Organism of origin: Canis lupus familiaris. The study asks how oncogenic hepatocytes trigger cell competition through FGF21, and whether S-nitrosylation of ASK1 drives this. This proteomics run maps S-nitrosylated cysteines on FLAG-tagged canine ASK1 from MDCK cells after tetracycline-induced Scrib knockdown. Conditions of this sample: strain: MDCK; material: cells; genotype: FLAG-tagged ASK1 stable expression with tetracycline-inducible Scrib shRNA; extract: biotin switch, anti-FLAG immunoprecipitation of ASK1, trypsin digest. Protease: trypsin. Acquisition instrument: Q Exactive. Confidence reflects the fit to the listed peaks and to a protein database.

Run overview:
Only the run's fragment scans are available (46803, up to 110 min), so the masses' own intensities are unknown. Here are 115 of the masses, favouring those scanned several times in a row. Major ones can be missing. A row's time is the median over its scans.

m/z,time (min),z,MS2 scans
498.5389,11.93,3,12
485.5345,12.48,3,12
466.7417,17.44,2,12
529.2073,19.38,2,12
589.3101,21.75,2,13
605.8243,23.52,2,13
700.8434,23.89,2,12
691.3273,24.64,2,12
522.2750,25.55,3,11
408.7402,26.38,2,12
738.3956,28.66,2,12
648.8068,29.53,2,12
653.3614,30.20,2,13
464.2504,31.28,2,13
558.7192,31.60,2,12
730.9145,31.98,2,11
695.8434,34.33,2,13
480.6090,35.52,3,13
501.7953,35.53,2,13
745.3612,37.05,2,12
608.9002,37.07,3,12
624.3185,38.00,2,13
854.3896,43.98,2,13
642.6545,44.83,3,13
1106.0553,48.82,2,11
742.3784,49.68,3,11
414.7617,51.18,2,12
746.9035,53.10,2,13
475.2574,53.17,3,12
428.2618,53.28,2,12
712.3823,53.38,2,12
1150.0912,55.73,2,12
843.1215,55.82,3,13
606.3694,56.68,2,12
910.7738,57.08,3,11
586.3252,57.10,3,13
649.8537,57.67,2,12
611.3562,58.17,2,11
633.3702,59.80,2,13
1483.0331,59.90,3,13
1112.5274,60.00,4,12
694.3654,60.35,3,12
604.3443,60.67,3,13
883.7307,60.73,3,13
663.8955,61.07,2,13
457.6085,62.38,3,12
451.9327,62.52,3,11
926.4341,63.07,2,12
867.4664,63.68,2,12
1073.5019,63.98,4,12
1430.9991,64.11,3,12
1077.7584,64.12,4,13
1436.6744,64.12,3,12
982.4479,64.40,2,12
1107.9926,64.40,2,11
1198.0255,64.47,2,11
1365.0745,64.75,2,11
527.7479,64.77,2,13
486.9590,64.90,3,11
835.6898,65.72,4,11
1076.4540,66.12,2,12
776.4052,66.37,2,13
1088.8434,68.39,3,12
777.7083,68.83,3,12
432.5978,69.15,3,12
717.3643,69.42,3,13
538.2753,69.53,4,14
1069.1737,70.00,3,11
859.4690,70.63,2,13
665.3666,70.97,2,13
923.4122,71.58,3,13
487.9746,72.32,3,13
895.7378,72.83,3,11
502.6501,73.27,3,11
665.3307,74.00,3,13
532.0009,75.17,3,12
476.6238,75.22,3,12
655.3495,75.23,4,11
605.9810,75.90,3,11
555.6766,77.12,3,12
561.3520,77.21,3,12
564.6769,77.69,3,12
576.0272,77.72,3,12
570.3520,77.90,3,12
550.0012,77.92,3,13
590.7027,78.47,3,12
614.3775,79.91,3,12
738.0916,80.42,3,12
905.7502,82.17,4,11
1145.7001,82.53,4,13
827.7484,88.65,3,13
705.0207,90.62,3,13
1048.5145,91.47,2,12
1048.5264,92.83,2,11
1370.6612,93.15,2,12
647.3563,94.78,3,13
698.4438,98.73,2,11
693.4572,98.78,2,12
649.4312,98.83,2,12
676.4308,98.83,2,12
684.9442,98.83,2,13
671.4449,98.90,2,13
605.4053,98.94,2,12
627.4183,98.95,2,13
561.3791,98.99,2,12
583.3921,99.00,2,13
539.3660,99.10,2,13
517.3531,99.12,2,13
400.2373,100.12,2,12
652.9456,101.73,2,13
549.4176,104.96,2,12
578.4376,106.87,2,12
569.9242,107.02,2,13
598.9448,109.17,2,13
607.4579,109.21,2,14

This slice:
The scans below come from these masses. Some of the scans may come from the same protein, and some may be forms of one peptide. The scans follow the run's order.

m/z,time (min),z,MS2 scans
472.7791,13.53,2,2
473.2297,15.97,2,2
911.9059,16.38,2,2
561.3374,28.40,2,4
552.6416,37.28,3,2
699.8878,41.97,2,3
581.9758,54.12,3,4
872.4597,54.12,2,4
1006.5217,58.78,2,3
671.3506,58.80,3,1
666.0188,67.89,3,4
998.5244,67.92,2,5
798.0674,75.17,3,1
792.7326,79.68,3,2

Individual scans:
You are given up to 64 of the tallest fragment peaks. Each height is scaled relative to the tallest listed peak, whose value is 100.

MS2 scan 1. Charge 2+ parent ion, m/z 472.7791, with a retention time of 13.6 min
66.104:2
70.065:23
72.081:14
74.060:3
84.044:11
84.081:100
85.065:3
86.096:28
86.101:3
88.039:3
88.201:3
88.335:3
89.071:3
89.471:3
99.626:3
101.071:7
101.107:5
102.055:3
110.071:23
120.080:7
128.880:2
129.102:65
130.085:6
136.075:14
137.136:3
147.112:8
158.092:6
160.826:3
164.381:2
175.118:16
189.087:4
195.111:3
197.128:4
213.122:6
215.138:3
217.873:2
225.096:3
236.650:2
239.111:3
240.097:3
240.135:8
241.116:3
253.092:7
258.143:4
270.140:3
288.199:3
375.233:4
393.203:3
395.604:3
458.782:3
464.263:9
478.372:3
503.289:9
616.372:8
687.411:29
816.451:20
Top hit: KEALQSLR, 99%
Protein: Golgin A3 (GOLGA3, A0A8C0PBI3)
Matched peaks: 84.044: Imm-E-H2O, 84.081: Imm-K-NH3, 86.096: Imm-L/I, 101.071: Imm-Q, 101.107: a1, 102.055: Imm-E, 158.092: y1-NH3, 175.118: y1, 213.122: b4-NH3²⁺, 240.135: b2-H2O, 241.116: b2-NH3, 258.143: b2, 288.199: y2, 375.233: y3, 464.263: precursor-NH3²⁺, 503.289: y4, 616.372: y5, 687.411: y6, 816.451: y7

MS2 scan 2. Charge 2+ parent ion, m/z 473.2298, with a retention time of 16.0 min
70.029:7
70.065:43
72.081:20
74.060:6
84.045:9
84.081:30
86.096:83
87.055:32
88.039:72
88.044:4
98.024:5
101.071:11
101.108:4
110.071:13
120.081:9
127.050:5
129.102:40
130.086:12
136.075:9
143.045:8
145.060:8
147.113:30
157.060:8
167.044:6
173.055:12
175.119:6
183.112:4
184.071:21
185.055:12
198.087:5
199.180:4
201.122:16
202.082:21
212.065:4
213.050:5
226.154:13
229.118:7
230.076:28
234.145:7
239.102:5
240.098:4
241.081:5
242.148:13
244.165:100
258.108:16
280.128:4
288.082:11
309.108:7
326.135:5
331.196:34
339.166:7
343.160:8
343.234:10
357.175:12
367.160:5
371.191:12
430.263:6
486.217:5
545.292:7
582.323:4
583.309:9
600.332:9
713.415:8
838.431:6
Top hit: DGDLDVPSK, 99%
Protein: Golgin A3 (GOLGA3, A0A8C0PBI3)
Matched peaks: 70.065: Imm-P, 72.081: Imm-V, 84.081: Imm-K-NH3, 86.096: Imm-L/I, 88.039: a1, 101.108: Imm-K, 129.102: y1-H2O, 130.086: y1-NH3, 145.060: a2, 147.113: y1, 173.055: b2, 234.145: y2, 288.082: b3, 331.196: y3, 430.263: y4, 545.292: y5
Likely also present: NDLQEVPK (2+, m/z 471.75): 230.076: b2, 244.165: y2, 343.160: b3, 343.234: y3, 600.332: y5, 713.415: y6

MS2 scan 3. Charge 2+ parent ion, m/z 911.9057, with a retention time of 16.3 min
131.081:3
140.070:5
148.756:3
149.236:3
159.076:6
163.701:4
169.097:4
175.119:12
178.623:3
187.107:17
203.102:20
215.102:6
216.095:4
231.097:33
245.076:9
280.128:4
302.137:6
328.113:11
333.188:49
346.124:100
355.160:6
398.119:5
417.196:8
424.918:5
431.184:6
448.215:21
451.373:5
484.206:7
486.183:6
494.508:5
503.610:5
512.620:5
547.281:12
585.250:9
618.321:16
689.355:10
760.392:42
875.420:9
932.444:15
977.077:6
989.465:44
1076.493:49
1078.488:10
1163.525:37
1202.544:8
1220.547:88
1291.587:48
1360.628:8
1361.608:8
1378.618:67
Top hit: TEDVSAGSSGGDAAAVDSAR, 99%
Protein: Golgin A3 (GOLGA3, A0A8C0PBI3)
Matched peaks: 131.081: internal SA-CO, 159.076: internal SA, 169.097: internal VS-H2O, 175.119: y1, 187.107: internal VS, 203.102: a2, 215.102: internal DV, 216.095: internal SAG, 231.097: b2, 245.076: internal ED, 328.113: b3-H2O, 333.188: y3, 346.124: b3, 431.184: y4-NH3, 448.215: y4, 547.281: y5, 585.250: b6-H2O, 618.321: y6, 689.355: y7, 760.392: y8, 875.420: y9, 932.444: y10, 989.465: y11, 1076.493: y12, 1163.525: y13, 1202.544: y14-H2O, 1220.547: y14, 1291.587: y15, 1378.618: y16

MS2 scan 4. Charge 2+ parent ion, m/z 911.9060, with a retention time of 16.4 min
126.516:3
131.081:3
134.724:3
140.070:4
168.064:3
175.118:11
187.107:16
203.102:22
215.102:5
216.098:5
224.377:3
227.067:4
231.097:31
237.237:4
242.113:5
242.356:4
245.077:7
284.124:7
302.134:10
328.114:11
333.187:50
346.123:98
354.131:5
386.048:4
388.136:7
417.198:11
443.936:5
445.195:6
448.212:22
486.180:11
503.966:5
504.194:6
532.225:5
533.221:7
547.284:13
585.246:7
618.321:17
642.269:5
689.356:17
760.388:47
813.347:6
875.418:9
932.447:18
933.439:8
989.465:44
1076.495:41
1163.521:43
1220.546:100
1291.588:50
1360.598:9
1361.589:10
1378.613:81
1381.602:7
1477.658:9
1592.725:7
The same precursor as scan 3 and at about the same time. Recurring here: that scan's y9, y10, y11, y12, y13, y14, y15 and y16.
Top hit: TEDVSAGSSGGDAAAVDSAR, 99%
Protein: Golgin A3 (GOLGA3, A0A8C0PBI3)
Matched peaks: 175.118: y1, 187.107: internal VS, 203.102: a2, 215.102: internal DV, 216.098: internal SAG, 227.067: internal ED-H2O, 231.097: b2, 245.077: internal ED, 284.124: internal DVS-H2O, 302.134: internal DVS, 328.114: b3-H2O, 333.187: y3, 346.123: b3, 417.198: a4, 445.195: b4, 448.212: y4, 532.225: b5, 547.284: y5, 585.246: b6-H2O, 618.321: y6, 642.269: b7-H2O, 689.356: y7, 760.388: y8, 875.418: y9, 932.447: y10, 989.465: y11, 1076.495: y12, 1163.521: y13, 1220.546: y14, 1291.588: y15, 1360.598: y16-H2O, 1361.589: y16-NH3, 1378.613: y16, 1592.725: y18

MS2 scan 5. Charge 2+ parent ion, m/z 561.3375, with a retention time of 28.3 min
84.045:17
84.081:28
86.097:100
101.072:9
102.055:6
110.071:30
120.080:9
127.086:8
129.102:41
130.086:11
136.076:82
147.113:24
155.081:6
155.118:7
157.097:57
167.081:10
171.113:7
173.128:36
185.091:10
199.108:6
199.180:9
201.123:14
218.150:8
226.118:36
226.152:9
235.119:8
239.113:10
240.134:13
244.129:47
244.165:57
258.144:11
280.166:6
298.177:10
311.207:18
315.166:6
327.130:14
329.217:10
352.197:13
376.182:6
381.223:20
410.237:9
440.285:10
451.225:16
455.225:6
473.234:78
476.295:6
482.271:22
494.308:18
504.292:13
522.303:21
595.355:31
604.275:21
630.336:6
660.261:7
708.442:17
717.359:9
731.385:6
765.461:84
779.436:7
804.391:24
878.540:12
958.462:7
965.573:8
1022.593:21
Top hit: VGSLGLLTHPK, 99%
Protein: Golgin A3 (GOLGA3, A0A8C0PBI3)
Matched peaks: 84.081: Imm-K-NH3, 86.097: Imm-L/I, 110.071: Imm-H, 129.102: a2, 130.086: y1-NH3, 147.113: y1, 157.097: b2, 171.113: internal LG, 173.128: internal SL-CO, 201.123: internal SL, 226.118: b3-H2O, 226.152: y2-H2O, 235.119: internal HP, 239.113: internal TH, 240.134: internal GSL-H2O, 244.129: b3, 244.165: y2, 258.144: internal GSL, 315.166: internal GSLG, 352.197: internal LTH, 381.223: y3, 482.271: y4, 595.355: y5, 708.442: y6, 765.461: y7, 878.540: y8, 965.573: y9, 1022.593: y10
Likely also present: YGPSLMPGGDK (2+, m/z 561.27): 376.182: y4, 473.234: y5, 604.275: y6, 717.359: y7, 804.391: y8, 958.462: y10

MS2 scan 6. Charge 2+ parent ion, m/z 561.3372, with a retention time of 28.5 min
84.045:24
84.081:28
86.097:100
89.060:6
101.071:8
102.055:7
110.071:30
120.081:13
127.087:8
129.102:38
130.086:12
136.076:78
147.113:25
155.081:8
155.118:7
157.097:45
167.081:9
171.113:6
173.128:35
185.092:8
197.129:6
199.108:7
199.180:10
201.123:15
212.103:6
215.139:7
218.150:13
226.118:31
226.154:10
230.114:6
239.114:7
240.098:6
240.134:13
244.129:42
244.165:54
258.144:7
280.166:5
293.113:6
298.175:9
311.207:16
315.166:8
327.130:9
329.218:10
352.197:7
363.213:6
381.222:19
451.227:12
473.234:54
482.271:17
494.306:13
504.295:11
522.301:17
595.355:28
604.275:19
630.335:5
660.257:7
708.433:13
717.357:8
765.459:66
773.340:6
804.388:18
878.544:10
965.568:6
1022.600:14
Same precursor as scan 5 and at about the same time. Shared peaks include scan 5's y3, y4, y5, y6, y7, y8, y9 and y10.
Top hit: VGSLGLLTHPK, 99%
Protein: Golgin A3 (GOLGA3, A0A8C0PBI3)
Matched peaks: 84.081: Imm-K-NH3, 86.097: Imm-L/I, 110.071: Imm-H, 129.102: a2, 130.086: y1-NH3, 147.113: y1, 157.097: b2, 171.113: internal LG, 173.128: internal SL-CO, 197.129: internal LT-H2O, 201.123: internal SL, 215.139: internal LT, 226.118: b3-H2O, 226.154: y2-H2O, 239.114: internal TH, 240.134: internal GSL-H2O, 244.129: b3, 244.165: y2, 258.144: internal GSL, 315.166: internal GSLG, 352.197: internal LTH, 363.213: y3-H2O, 381.222: y3, 482.271: y4, 595.355: y5, 708.433: y6, 765.459: y7, 878.544: y8, 965.568: y9, 1022.600: y10
Likely also present: YGPSLMPGGDK (2+, m/z 561.27): 473.234: y5, 604.275: y6, 717.357: y7, 804.388: y8

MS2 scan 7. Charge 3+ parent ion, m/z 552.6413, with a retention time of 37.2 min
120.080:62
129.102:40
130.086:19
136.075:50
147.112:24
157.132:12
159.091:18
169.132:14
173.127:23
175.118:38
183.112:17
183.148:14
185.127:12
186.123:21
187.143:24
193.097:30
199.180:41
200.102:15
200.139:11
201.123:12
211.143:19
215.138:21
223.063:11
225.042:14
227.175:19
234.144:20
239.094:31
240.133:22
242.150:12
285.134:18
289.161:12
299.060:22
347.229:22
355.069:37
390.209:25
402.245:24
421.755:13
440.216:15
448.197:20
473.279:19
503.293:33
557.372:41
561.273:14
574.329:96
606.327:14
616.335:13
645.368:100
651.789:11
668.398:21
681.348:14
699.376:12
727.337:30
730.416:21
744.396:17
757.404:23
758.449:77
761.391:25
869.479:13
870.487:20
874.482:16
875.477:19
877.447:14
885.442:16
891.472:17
Top hit: EKAELQAQLAALNTR, 99%
Protein: Golgin A3 (GOLGA3, A0A8C0PBI3)
Matched peaks: 175.118: y1, 240.133: b2-H2O, 390.209: y3, 440.216: b4-H2O, 503.293: y4, 574.329: y5, 645.368: y6, 681.348: b6-H2O, 699.376: b6, 758.449: y7, 869.479: y8-NH3

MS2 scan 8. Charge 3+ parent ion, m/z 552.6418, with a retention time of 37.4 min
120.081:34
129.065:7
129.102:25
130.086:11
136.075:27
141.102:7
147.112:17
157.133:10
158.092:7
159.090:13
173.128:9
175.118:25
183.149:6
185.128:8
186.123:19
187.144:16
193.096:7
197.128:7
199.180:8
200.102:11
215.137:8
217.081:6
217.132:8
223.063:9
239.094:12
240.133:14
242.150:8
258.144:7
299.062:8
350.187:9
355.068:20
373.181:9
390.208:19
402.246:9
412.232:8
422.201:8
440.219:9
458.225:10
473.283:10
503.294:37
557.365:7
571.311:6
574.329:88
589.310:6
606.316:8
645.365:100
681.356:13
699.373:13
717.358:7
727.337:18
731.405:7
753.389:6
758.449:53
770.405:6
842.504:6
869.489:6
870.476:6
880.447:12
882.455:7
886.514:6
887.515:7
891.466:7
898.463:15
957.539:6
Same precursor as scan 7 and at about the same time. The peaks in common include that scan's b6, y1, y3, y4, y5, y6 and y7.
Top hit: EKAELQAQLAALNTR, 99%
Protein: Golgin A3 (GOLGA3, A0A8C0PBI3)
Matched peaks: 157.133: internal LA-CO, 158.092: y1-NH3, 175.118: y1, 185.128: internal LA, 200.102: internal QA, 240.133: b2-H2O, 242.150: internal LQ, 258.144: b2, 350.187: b6²⁺, 373.181: y3-NH3, 390.208: y3, 440.219: b4-H2O, 458.225: b4, 503.294: y4, 571.311: b5, 574.329: y5, 645.365: y6, 681.356: b6-H2O, 699.373: b6, 753.389: b7-NH3, 758.449: y7, 770.405: b7, 869.489: y8-NH3, 880.447: b8-H2O, 886.514: y8, 887.515: y8+i, 898.463: b8, 957.539: y9

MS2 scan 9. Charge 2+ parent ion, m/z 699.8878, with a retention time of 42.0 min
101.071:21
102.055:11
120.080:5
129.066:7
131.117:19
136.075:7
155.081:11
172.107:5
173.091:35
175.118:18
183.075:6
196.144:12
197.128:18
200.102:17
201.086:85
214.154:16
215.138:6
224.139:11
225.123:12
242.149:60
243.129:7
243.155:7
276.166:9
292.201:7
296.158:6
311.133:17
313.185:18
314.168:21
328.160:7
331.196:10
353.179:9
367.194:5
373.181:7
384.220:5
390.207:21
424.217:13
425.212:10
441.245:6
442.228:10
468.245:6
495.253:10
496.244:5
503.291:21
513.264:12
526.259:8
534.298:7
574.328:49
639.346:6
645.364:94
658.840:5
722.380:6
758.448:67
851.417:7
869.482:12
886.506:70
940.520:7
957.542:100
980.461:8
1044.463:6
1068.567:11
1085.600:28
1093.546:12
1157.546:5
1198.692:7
Compared with scan 7, the neutral mass is about 257.14 Da lighter. The peaks in common include that scan's y1, y3, y4, y5, y6 and y7. Shifted by that mass: that scan's b6 to 442.228 (b4 here).
Top hit: AELQAQLAALNTR, 99%
Protein: Golgin A3 (GOLGA3, A0A8C0PBI3)
Matched peaks: 101.071: Imm-Q, 102.055: Imm-E, 172.107: internal QA-CO, 173.091: a2, 175.118: y1, 183.075: b2-H2O, 200.102: internal QA, 201.086: b2, 276.166: y2, 296.158: b3-H2O, 313.185: internal LQA, 314.168: b3, 328.160: internal QAQ, 373.181: y3-NH3, 384.220: internal AQLA, 390.207: y3, 424.217: b4-H2O, 441.245: internal LQAQ, 442.228: b4, 495.253: b5-H2O, 503.291: y4, 513.264: b5, 534.298: y10-H2O²⁺, 574.328: y5, 645.364: y6, 758.448: y7, 869.482: y8-NH3, 886.506: y8, 940.520: y9-NH3, 957.542: y9, 1068.567: y10-NH3, 1085.600: y10, 1198.692: y11
Likely also present: QLLEEM(ox)LTSYR (2+, m/z 699.85): 242.149: b2, 425.212: y3, 526.259: y4, 639.346: y5, 1044.463: y8, 1157.546: y9

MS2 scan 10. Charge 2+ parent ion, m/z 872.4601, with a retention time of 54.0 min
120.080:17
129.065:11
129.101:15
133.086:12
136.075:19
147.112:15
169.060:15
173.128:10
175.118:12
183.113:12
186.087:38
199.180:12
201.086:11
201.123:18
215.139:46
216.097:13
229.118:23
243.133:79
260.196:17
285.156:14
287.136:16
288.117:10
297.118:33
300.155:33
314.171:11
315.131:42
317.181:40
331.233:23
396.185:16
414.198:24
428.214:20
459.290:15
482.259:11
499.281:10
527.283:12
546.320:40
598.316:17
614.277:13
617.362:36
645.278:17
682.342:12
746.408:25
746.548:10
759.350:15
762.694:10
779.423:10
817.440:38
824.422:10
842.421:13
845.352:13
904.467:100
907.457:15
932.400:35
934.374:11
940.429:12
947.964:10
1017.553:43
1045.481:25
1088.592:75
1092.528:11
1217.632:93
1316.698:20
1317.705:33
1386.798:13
Top hit: LEGQVEALSAEASQALK, 99%
Protein: Golgin A3 (GOLGA3, A0A8C0PBI3)
Matched peaks: 129.101: y1-H2O, 147.112: y1, 173.128: internal LS-CO, 183.113: internal LS-H2O, 186.087: internal GQ, 201.086: internal EA, 201.123: internal LS, 215.139: a2, 216.097: internal SQ, 229.118: internal VE, 243.133: b2, 260.196: y2, 285.156: internal GQV, 287.136: internal ASQ, 288.117: internal SAE, 297.118: internal EGQ-H2O, 300.155: b3, 314.171: internal EAL, 315.131: internal EGQ, 331.233: y3, 414.198: internal EGQV, 428.214: b4, 459.290: y4, 527.283: b5, 546.320: y5, 617.362: y6, 746.408: y7, 817.440: y8, 904.467: y9, 1017.553: y10, 1088.592: y11, 1217.632: y12, 1316.698: y13

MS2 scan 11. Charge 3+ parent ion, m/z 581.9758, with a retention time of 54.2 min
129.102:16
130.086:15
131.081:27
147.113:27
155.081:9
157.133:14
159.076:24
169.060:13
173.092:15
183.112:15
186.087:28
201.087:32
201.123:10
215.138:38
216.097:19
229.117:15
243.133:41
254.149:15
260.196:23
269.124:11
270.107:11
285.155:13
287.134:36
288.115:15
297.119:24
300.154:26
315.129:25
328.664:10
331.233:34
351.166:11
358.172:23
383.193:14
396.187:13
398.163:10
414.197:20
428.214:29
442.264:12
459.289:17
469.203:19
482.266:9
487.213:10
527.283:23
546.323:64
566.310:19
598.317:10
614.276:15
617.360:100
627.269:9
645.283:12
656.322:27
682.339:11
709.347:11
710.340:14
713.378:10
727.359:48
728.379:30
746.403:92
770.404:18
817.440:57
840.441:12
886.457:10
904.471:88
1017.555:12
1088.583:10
Same neutral mass as scan 10, in a different charge state and at about the same time. The peaks in common include that scan's y4, y5, y6, y7, y8, y9, y10 and y11.
Top hit: LEGQVEALSAEASQALK, 99%
Protein: Golgin A3 (GOLGA3, A0A8C0PBI3)
Matched peaks: 129.102: y1-H2O, 130.086: y1-NH3, 131.081: internal SA-CO, 147.113: y1, 159.076: internal SA, 173.092: internal EA-CO, 183.112: internal LS-H2O, 186.087: internal GQ, 201.087: internal EA, 201.123: internal LS, 215.138: a2, 216.097: internal SQ, 229.117: internal VE, 243.133: b2, 260.196: y2, 269.124: internal ASQ-H2O, 285.155: internal GQV, 287.134: internal ASQ, 297.119: internal EGQ-H2O, 300.154: b3, 315.129: internal EGQ, 331.233: y3, 358.172: internal ASQA, 414.197: internal EGQV, 428.214: b4, 442.264: y4-NH3, 459.289: y4, 527.283: b5, 546.323: y5, 617.360: y6, 656.322: b6, 709.347: b7-H2O, 710.340: b7-NH3, 727.359: b7, 746.403: y7, 817.440: y8, 840.441: b8, 886.457: y9-H2O, 904.471: y9, 1017.555: y10, 1088.583: y11

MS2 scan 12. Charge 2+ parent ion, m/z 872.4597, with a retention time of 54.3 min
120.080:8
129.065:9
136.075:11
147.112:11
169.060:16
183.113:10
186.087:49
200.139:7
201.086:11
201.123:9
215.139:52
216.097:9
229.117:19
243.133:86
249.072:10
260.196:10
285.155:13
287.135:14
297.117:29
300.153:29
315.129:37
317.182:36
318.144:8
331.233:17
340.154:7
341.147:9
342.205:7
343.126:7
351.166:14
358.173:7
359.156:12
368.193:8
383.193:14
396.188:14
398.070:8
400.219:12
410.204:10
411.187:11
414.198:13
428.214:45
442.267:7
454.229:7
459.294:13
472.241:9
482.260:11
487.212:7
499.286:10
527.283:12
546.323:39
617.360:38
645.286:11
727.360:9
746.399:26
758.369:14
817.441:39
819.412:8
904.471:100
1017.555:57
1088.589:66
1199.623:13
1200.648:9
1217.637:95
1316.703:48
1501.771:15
The same neutral mass as scan 11, at another charge and at about the same time. The peaks in common include that scan's y4, y5, y6, y7, y8, y9, y10 and y11.
Top hit: LEGQVEALSAEASQALK, 99%
Protein: Golgin A3 (GOLGA3, A0A8C0PBI3)
Matched peaks: 147.112: y1, 183.113: internal LS-H2O, 186.087: internal GQ, 201.086: internal EA, 201.123: internal LS, 215.139: a2, 216.097: internal SQ, 229.117: internal VE, 243.133: b2, 260.196: y2, 285.155: internal GQV, 287.135: internal ASQ, 297.117: internal EGQ-H2O, 300.153: b3, 315.129: internal EGQ, 331.233: y3, 358.173: internal ASQA, 359.156: internal SAEA, 400.219: y8-H2O²⁺, 410.204: b4-H2O, 411.187: b4-NH3, 414.198: internal EGQV, 428.214: b4, 442.267: y4-NH3, 459.294: y4, 499.286: a5, 527.283: b5, 546.323: y5, 617.360: y6, 727.360: b7, 746.399: y7, 817.441: y8, 904.471: y9, 1017.555: y10, 1088.589: y11, 1199.623: y12-H2O, 1217.637: y12, 1316.703: y13, 1501.771: y15

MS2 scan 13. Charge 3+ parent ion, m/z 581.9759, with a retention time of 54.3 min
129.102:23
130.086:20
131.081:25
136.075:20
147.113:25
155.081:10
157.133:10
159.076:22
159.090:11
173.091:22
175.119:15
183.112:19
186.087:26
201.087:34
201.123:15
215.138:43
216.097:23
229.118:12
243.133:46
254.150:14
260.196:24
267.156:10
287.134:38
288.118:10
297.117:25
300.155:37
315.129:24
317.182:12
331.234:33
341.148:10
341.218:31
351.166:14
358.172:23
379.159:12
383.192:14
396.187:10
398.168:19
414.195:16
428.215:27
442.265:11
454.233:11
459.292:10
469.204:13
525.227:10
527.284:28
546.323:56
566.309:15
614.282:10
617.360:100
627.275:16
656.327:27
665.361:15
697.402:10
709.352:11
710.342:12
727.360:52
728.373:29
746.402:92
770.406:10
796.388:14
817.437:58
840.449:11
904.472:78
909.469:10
Same neutral mass as scan 10, at another charge and at about the same time. Recurring here: that scan's y2, y3, y4, y5, y6, y7, y8 and y9.
Top hit: LEGQVEALSAEASQALK, 99%
Protein: Golgin A3 (GOLGA3, A0A8C0PBI3)
Matched peaks: 129.102: y1-H2O, 130.086: y1-NH3, 131.081: internal SA-CO, 147.113: y1, 159.076: internal SA, 173.091: internal EA-CO, 183.112: internal LS-H2O, 186.087: internal GQ, 201.087: internal EA, 201.123: internal LS, 215.138: a2, 216.097: internal SQ, 229.118: internal VE, 243.133: b2, 260.196: y2, 287.134: internal ASQ, 288.118: internal SAE, 297.117: internal EGQ-H2O, 300.155: b3, 315.129: internal EGQ, 331.234: y3, 358.172: internal ASQA, 414.195: internal EGQV, 428.215: b4, 442.265: y4-NH3, 459.292: y4, 527.284: b5, 546.323: y5, 617.360: y6, 656.327: b6, 709.352: b7-H2O, 727.360: b7, 746.402: y7, 817.437: y8, 840.449: b8, 904.472: y9, 909.469: b9-H2O

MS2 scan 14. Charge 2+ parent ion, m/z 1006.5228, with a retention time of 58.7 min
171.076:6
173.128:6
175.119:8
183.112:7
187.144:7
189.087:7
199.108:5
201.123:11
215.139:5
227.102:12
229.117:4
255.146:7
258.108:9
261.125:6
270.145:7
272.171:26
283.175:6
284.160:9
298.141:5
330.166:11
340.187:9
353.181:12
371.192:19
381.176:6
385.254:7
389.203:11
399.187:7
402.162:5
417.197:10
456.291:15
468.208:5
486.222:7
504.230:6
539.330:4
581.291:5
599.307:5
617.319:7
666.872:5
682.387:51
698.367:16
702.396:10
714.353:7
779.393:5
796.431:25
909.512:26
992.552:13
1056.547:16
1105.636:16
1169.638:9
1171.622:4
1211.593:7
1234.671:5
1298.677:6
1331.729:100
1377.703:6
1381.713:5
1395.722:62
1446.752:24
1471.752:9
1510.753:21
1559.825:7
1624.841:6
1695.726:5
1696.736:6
Top hit: LSSTLDPELM(ox)LNPEALPR, 99%
Protein: Golgin A3 (GOLGA3, A0A8C0PBI3)
Matched peaks: 171.076: internal ST-H2O, 173.128: a2, 175.119: y1, 183.112: b2-H2O, 187.144: internal TL-CO, 189.087: internal ST, 199.108: internal PE-CO, 201.123: b2, 215.139: internal TL, 227.102: internal PE, 229.117: internal LD, 255.146: y2-NH3, 261.125: internal LM(ox), 270.145: b3-H2O, 272.171: y2, 298.141: internal PEA, 330.166: internal TLD, 340.187: internal PEL, 371.192: b4-H2O, 385.254: y3, 389.203: b4, 417.197: internal STLD, 456.291: y4, 599.307: b6-H2O, 617.319: b6, 682.387: y6, 698.367: y12²⁺, 796.431: y7, 909.512: y8, 992.552: y9-CH4SO, 1056.547: y9, 1105.636: y10-CH4SO, 1169.638: y10, 1234.671: y11-CH4SO, 1298.677: y11, 1331.729: y12-CH4SO, 1377.703: y12-H2O, 1395.722: y12, 1446.752: y13-CH4SO, 1510.753: y13

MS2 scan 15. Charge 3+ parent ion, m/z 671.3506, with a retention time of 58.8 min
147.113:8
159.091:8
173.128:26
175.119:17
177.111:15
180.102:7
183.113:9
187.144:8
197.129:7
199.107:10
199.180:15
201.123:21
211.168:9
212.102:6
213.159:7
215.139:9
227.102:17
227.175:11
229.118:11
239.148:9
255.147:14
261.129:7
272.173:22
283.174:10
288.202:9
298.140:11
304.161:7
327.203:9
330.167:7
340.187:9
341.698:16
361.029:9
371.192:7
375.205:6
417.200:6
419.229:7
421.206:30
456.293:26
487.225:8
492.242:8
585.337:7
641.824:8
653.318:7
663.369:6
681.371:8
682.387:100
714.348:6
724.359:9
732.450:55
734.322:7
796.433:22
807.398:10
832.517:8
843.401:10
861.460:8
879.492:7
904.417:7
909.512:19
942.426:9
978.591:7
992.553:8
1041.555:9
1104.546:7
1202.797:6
The same neutral mass as scan 14, at another charge and at about the same time. Recurring here: scan 14's b2, y1, y2, y4, y6, y7 and y8.
Top hit: LSSTLDPELM(ox)LNPEALPR, 99%
Protein: Golgin A3 (GOLGA3, A0A8C0PBI3)
Matched peaks: 173.128: a2, 175.119: y1, 183.113: b2-H2O, 201.123: b2, 255.147: y2-NH3, 272.173: y2, 298.140: internal PEA, 330.167: internal TLD, 340.187: internal PEL, 341.698: y6²⁺, 371.192: b4-H2O, 417.200: internal STLD, 456.293: y4, 487.225: internal PELM(ox), 585.337: y5, 682.387: y6, 714.348: internal PELM(ox)LN, 796.433: y7, 843.401: b8, 909.512: y8, 992.553: y9-CH4SO

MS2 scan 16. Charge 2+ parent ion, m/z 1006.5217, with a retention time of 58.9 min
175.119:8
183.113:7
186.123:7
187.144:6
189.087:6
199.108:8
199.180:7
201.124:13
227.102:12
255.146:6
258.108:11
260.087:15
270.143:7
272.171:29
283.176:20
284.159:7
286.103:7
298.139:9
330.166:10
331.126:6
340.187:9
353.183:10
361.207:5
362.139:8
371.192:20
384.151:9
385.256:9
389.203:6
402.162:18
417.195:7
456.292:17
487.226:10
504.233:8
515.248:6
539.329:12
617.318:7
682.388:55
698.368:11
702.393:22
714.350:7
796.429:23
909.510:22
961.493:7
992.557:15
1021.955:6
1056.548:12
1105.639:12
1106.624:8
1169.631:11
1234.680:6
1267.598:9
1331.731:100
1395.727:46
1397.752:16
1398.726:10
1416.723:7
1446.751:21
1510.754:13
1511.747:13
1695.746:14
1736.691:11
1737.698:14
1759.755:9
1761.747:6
Same neutral mass as scan 15, at another charge and at about the same time. Shared peaks include scan 15's b2, y1, y2, y4, y6, y7 and y8.
Top hit: LSSTLDPELM(ox)LNPEALPR, 99%
Protein: Golgin A3 (GOLGA3, A0A8C0PBI3)
Matched peaks: 175.119: y1, 183.113: b2-H2O, 201.124: b2, 255.146: y2-NH3, 270.143: b3-H2O, 272.171: y2, 298.139: internal PEA, 330.166: internal TLD, 340.187: internal PEL, 361.207: a4, 371.192: b4-H2O, 385.256: y3, 389.203: b4, 417.195: internal STLD, 456.292: y4, 617.318: b6, 682.388: y6, 698.368: y12²⁺, 714.350: internal PELM(ox)LN, 796.429: y7, 909.510: y8, 992.557: y9-CH4SO, 1056.548: y9, 1105.639: y10-CH4SO, 1169.631: y10, 1234.680: y11-CH4SO, 1331.731: y12-CH4SO, 1395.727: y12, 1446.751: y13-CH4SO, 1510.754: y13, 1511.747: y13+i

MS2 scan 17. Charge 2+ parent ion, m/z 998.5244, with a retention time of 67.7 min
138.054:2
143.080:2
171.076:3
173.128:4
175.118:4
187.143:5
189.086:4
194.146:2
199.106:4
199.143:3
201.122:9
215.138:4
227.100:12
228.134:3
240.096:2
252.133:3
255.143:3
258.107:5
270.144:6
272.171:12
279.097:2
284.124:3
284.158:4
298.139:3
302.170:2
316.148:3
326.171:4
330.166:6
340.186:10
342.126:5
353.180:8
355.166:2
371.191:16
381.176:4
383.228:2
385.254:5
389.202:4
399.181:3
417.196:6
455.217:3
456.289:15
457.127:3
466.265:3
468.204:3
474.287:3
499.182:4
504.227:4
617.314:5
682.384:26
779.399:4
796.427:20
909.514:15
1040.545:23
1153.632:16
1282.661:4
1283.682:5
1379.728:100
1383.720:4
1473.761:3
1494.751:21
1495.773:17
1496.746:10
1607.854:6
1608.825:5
Against scan 16, the neutral mass is about 15.99 Da lighter. Recurring here: scan 16's b6, y1, y2, y3, y4, y6, y7 and y8. Moved by the same mass: scan 16's y9 to 1040.545, y10 to 1153.632, y12 to 1379.728, y13 to 1494.751.
Top hit: LSSTLDPELMLNPEALPR, 99%
Protein: Golgin A3 (GOLGA3, A0A8C0PBI3)
Matched peaks: 171.076: internal ST-H2O, 173.128: a2, 175.118: y1, 187.143: internal TL-CO, 189.086: internal ST, 199.106: internal PE-CO, 201.122: b2, 215.138: internal TL, 227.100: internal PE, 228.134: internal LN, 255.143: y2-NH3, 270.144: b3-H2O, 272.171: y2, 284.158: internal STL-H2O, 298.139: internal PEA, 302.170: internal STL, 326.171: internal LDP, 330.166: internal TLD, 340.186: internal PEL, 342.126: internal DPE, 371.191: b4-H2O, 385.254: y3, 389.202: b4, 417.196: internal STLD, 456.289: y4, 617.314: b6, 682.384: y6, 779.399: y7-NH3, 796.427: y7, 909.514: y8, 1040.545: y9, 1153.632: y10, 1282.661: y11, 1379.728: y12, 1494.751: y13, 1607.854: y14

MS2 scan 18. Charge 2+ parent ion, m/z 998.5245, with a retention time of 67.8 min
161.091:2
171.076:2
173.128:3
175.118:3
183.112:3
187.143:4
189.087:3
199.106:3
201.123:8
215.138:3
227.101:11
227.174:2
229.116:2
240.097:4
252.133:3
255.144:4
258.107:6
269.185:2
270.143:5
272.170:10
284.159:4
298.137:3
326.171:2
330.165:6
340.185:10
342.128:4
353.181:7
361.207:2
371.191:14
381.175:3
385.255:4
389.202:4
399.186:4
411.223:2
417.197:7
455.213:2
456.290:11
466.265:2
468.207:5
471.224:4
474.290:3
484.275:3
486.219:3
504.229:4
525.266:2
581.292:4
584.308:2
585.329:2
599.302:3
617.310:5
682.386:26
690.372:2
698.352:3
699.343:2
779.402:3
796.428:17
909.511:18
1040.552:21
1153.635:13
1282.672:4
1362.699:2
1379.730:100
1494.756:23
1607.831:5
The same precursor as scan 17 and at about the same time. Shared peaks include scan 17's y7, y8, y9, y10, y11, y12, y13 and y14.
Top hit: LSSTLDPELMLNPEALPR, 99%
Protein: Golgin A3 (GOLGA3, A0A8C0PBI3)
Matched peaks: 161.091: internal ST-CO, 171.076: internal ST-H2O, 173.128: a2, 175.118: y1, 183.112: b2-H2O, 187.143: internal TL-CO, 189.087: internal ST, 199.106: internal PE-CO, 201.123: b2, 215.138: internal TL, 227.101: internal PE, 229.116: internal LD, 255.144: y2-NH3, 270.143: b3-H2O, 272.170: y2, 298.137: internal PEA, 326.171: internal LDP, 330.165: internal TLD, 340.185: internal PEL, 342.128: internal DPE, 361.207: a4, 371.191: b4-H2O, 385.255: y3, 389.202: b4, 411.223: internal PEAL, 417.197: internal STLD, 455.213: internal LDPE, 456.290: y4, 471.224: internal PELM, 484.275: b5-H2O, 584.308: internal PELML, 585.329: y5, 599.302: b6-H2O, 617.310: b6, 682.386: y6, 690.372: y12²⁺, 698.352: internal PELMLN, 779.402: y7-NH3, 796.428: y7, 909.511: y8, 1040.552: y9, 1153.635: y10, 1282.672: y11, 1362.699: y12-NH3, 1379.730: y12, 1494.756: y13, 1607.831: y14

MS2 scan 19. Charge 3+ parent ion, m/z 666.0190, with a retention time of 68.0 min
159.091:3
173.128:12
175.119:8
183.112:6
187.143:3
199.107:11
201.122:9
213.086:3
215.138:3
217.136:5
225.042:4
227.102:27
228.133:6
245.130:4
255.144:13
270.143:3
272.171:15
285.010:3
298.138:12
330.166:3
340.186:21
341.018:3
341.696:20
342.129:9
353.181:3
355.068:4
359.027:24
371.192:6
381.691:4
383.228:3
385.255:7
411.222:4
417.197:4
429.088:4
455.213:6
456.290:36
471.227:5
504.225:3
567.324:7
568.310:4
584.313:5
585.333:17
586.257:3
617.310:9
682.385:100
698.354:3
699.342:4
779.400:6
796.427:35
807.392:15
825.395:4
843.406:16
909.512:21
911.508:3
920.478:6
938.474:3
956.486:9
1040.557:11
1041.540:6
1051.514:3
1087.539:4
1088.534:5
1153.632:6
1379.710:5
Same neutral mass as scan 18, at another charge and at about the same time. The peaks in common include that scan's y3, y4, y5, y6, y7, y8, y9 and y10.
Top hit: LSSTLDPELMLNPEALPR, 99%
Protein: Golgin A3 (GOLGA3, A0A8C0PBI3)
Matched peaks: 173.128: a2, 175.119: y1, 183.112: b2-H2O, 187.143: internal TL-CO, 199.107: internal PE-CO, 201.122: b2, 213.086: internal DP, 215.138: internal TL, 217.136: internal LM-CO, 227.102: internal PE, 228.133: internal LN, 245.130: internal LM, 255.144: y2-NH3, 270.143: b3-H2O, 272.171: y2, 298.138: internal PEA, 330.166: internal TLD, 340.186: internal PEL, 341.696: y6²⁺, 342.129: internal DPE, 371.192: b4-H2O, 385.255: y3, 411.222: internal PEAL, 417.197: internal STLD, 455.213: internal LDPE, 456.290: y4, 471.227: internal PELM, 567.324: y5-H2O, 568.310: y5-NH3, 585.333: y5, 617.310: b6, 682.385: y6, 698.354: internal PELMLN, 779.400: y7-NH3, 796.427: y7, 825.395: b8-H2O, 843.406: b8, 909.512: y8, 938.474: b9-H2O, 956.486: b9, 1040.557: y9, 1087.539: b10, 1088.534: b10+i, 1153.632: y10

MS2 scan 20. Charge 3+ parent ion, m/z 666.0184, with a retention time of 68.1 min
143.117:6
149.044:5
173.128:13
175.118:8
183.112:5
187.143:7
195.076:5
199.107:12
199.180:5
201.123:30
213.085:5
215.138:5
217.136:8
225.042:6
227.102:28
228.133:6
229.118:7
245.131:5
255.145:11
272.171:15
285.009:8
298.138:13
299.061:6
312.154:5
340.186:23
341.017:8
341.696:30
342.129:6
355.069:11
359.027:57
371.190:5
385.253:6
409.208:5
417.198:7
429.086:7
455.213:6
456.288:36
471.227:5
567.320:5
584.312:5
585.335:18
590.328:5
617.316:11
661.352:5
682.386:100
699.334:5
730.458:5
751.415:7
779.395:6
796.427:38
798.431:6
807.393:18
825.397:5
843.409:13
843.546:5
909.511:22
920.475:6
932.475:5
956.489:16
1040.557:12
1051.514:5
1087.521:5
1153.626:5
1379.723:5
Same neutral mass as scan 17, in a different charge state and at about the same time. Recurring here: scan 17's y3, y4, y6, y7, y8, y9, y10 and y12.
Top hit: LSSTLDPELMLNPEALPR, 99%
Protein: Golgin A3 (GOLGA3, A0A8C0PBI3)
Matched peaks: 173.128: a2, 175.118: y1, 183.112: b2-H2O, 187.143: internal TL-CO, 199.107: internal PE-CO, 201.123: b2, 213.085: internal DP, 215.138: internal TL, 217.136: internal LM-CO, 227.102: internal PE, 228.133: internal LN, 229.118: internal LD, 245.131: internal LM, 255.145: y2-NH3, 272.171: y2, 298.138: internal PEA, 340.186: internal PEL, 341.696: y6²⁺, 342.129: internal DPE, 371.190: b4-H2O, 385.253: y3, 417.198: internal STLD, 455.213: internal LDPE, 456.288: y4, 471.227: internal PELM, 567.320: y5-H2O, 584.312: internal PELML, 585.335: y5, 617.316: b6, 682.386: y6, 779.395: y7-NH3, 796.427: y7, 825.397: b8-H2O, 843.409: b8, 909.511: y8, 956.489: b9, 1040.557: y9, 1087.521: b10, 1153.626: y10, 1379.723: y12

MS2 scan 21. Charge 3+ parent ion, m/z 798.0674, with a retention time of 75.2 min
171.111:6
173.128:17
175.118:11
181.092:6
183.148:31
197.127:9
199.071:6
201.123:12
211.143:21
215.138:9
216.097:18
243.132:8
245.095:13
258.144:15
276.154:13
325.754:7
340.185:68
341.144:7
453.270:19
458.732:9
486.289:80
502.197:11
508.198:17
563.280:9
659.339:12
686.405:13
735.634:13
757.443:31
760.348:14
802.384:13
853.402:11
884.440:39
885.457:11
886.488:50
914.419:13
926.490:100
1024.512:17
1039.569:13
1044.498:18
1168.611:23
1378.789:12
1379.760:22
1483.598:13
Top hit: LSLPM[+15.9949]QETQLC[+45.9877]SIEASLPLEK, 90%
Protein: Golgin A3 (GOLGA3, A0A8C0PBI3)
Matched peaks: 173.128: a2, 201.123: b2, 258.144: y2-H2O, 276.154: y2, 340.185: internal PLE, 453.270: internal LPLE, 486.289: y4, 502.197: internal PM[+15.9949]QE, 686.405: y6, 757.443: y7, 886.488: y8, 1044.498: b9

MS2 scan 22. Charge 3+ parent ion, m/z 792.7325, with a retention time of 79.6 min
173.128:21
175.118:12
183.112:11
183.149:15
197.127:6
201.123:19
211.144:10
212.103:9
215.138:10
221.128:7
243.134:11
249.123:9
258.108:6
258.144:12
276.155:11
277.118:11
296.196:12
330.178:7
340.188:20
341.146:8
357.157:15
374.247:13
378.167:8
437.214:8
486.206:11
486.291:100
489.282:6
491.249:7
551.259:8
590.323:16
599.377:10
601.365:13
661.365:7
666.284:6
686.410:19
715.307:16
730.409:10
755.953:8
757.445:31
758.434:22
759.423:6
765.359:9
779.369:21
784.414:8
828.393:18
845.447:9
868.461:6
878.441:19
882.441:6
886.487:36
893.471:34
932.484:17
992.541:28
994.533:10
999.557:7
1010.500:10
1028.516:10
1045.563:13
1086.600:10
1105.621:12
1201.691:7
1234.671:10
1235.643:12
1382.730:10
Against scan 21, the neutral mass is about 16.00 Da lighter. Shared peaks include scan 21's b2, y2, y4, y6, y7 and y8. Moved by the same mass: scan 21's b9 to 1028.516.
Top hit: LSLPMQETQLC[+45.9877]SIEASLPLEK, 90%
Protein: Golgin A3 (GOLGA3, A0A8C0PBI3)
Matched peaks: 173.128: a2, 183.112: b2-H2O, 201.123: b2, 258.144: y2-H2O, 276.155: y2, 296.196: b3-H2O, 340.188: internal PLE, 357.157: internal PMQ, 486.291: y4, 599.377: y5, 686.410: y6, 715.307: internal PMQETQ, 757.445: y7, 882.441: b8-H2O, 886.487: y8, 1010.500: b9-H2O, 1028.516: b9, 1086.600: y10

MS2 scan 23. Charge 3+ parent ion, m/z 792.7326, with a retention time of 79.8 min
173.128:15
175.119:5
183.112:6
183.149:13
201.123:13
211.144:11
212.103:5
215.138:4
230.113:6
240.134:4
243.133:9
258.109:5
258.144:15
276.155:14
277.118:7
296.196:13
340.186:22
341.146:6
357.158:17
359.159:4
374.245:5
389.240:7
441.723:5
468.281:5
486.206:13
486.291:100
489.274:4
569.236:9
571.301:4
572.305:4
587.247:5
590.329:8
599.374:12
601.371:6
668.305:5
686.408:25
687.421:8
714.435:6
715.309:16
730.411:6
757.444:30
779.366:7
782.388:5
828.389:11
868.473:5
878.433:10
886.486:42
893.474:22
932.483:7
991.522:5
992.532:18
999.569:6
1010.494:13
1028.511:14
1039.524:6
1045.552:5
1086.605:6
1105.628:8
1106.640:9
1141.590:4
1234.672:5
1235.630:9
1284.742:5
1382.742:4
Same precursor as scan 22 and at about the same time. Shared peaks include scan 22's b9, y2, y4, y5, y6, y7, y8 and y10.
Top hit: LSLPMQETQLC[+45.9877]SIEASLPLEK, 90%
Protein: Golgin A3 (GOLGA3, A0A8C0PBI3)
Matched peaks: 173.128: a2, 183.112: b2-H2O, 183.149: internal LP-CO, 201.123: b2, 211.144: internal LP, 212.103: internal TQ-H2O, 215.138: internal IE-CO, 230.113: internal TQ, 243.133: internal IE, 258.109: internal QE, 258.144: y2-H2O, 276.155: y2, 296.196: b3-H2O, 340.186: internal PLE, 357.158: internal PMQ, 389.240: y3, 468.281: y4-H2O, 486.291: y4, 587.247: internal PMQET, 599.374: y5, 686.408: y6, 715.309: internal PMQETQ, 757.444: y7, 868.473: y8-H2O, 886.486: y8, 999.569: y9, 1010.494: b9-H2O, 1028.511: b9, 1086.605: y10, 1141.590: b10

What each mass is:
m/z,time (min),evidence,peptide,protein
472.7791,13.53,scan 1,KEALQSLR,GOLGA3
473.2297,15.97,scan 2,DGDLDVPSK,GOLGA3
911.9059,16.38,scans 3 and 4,TEDVSAGSSGGDAAAVDSAR,GOLGA3
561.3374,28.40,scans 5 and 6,VGSLGLLTHPK,GOLGA3
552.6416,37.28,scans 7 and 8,EKAELQAQLAALNTR,GOLGA3
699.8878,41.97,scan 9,AELQAQLAALNTR,GOLGA3
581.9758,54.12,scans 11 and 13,LEGQVEALSAEASQALK,GOLGA3
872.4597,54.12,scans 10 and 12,LEGQVEALSAEASQALK,GOLGA3
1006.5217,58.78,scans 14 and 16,LSSTLDPELM(ox)LNPEALPR,GOLGA3
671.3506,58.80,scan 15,LSSTLDPELM(ox)LNPEALPR,GOLGA3
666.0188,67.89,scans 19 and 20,LSSTLDPELMLNPEALPR,GOLGA3
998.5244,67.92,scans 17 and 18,LSSTLDPELMLNPEALPR,GOLGA3
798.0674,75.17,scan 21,LSLPM[+15.9949]QETQLC[+45.9877]SIEASLPLEK,GOLGA3
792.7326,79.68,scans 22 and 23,LSLPMQETQLC[+45.9877]SIEASLPLEK,GOLGA3

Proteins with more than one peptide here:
- Scans 1, 2, 3, 4, 5, 6, 7, 8, 9, 10, 11, 12, 13, 14, 15, 16, 17, 18, 19, 20, 21, 22 and 23: 9 peptides of Golgin A3 (GOLGA3, A0A8C0PBI3). These scans cover residues 49-57, 112-140, 177-194, 217-227, 245-264 and 407-438 of its 1498 residues.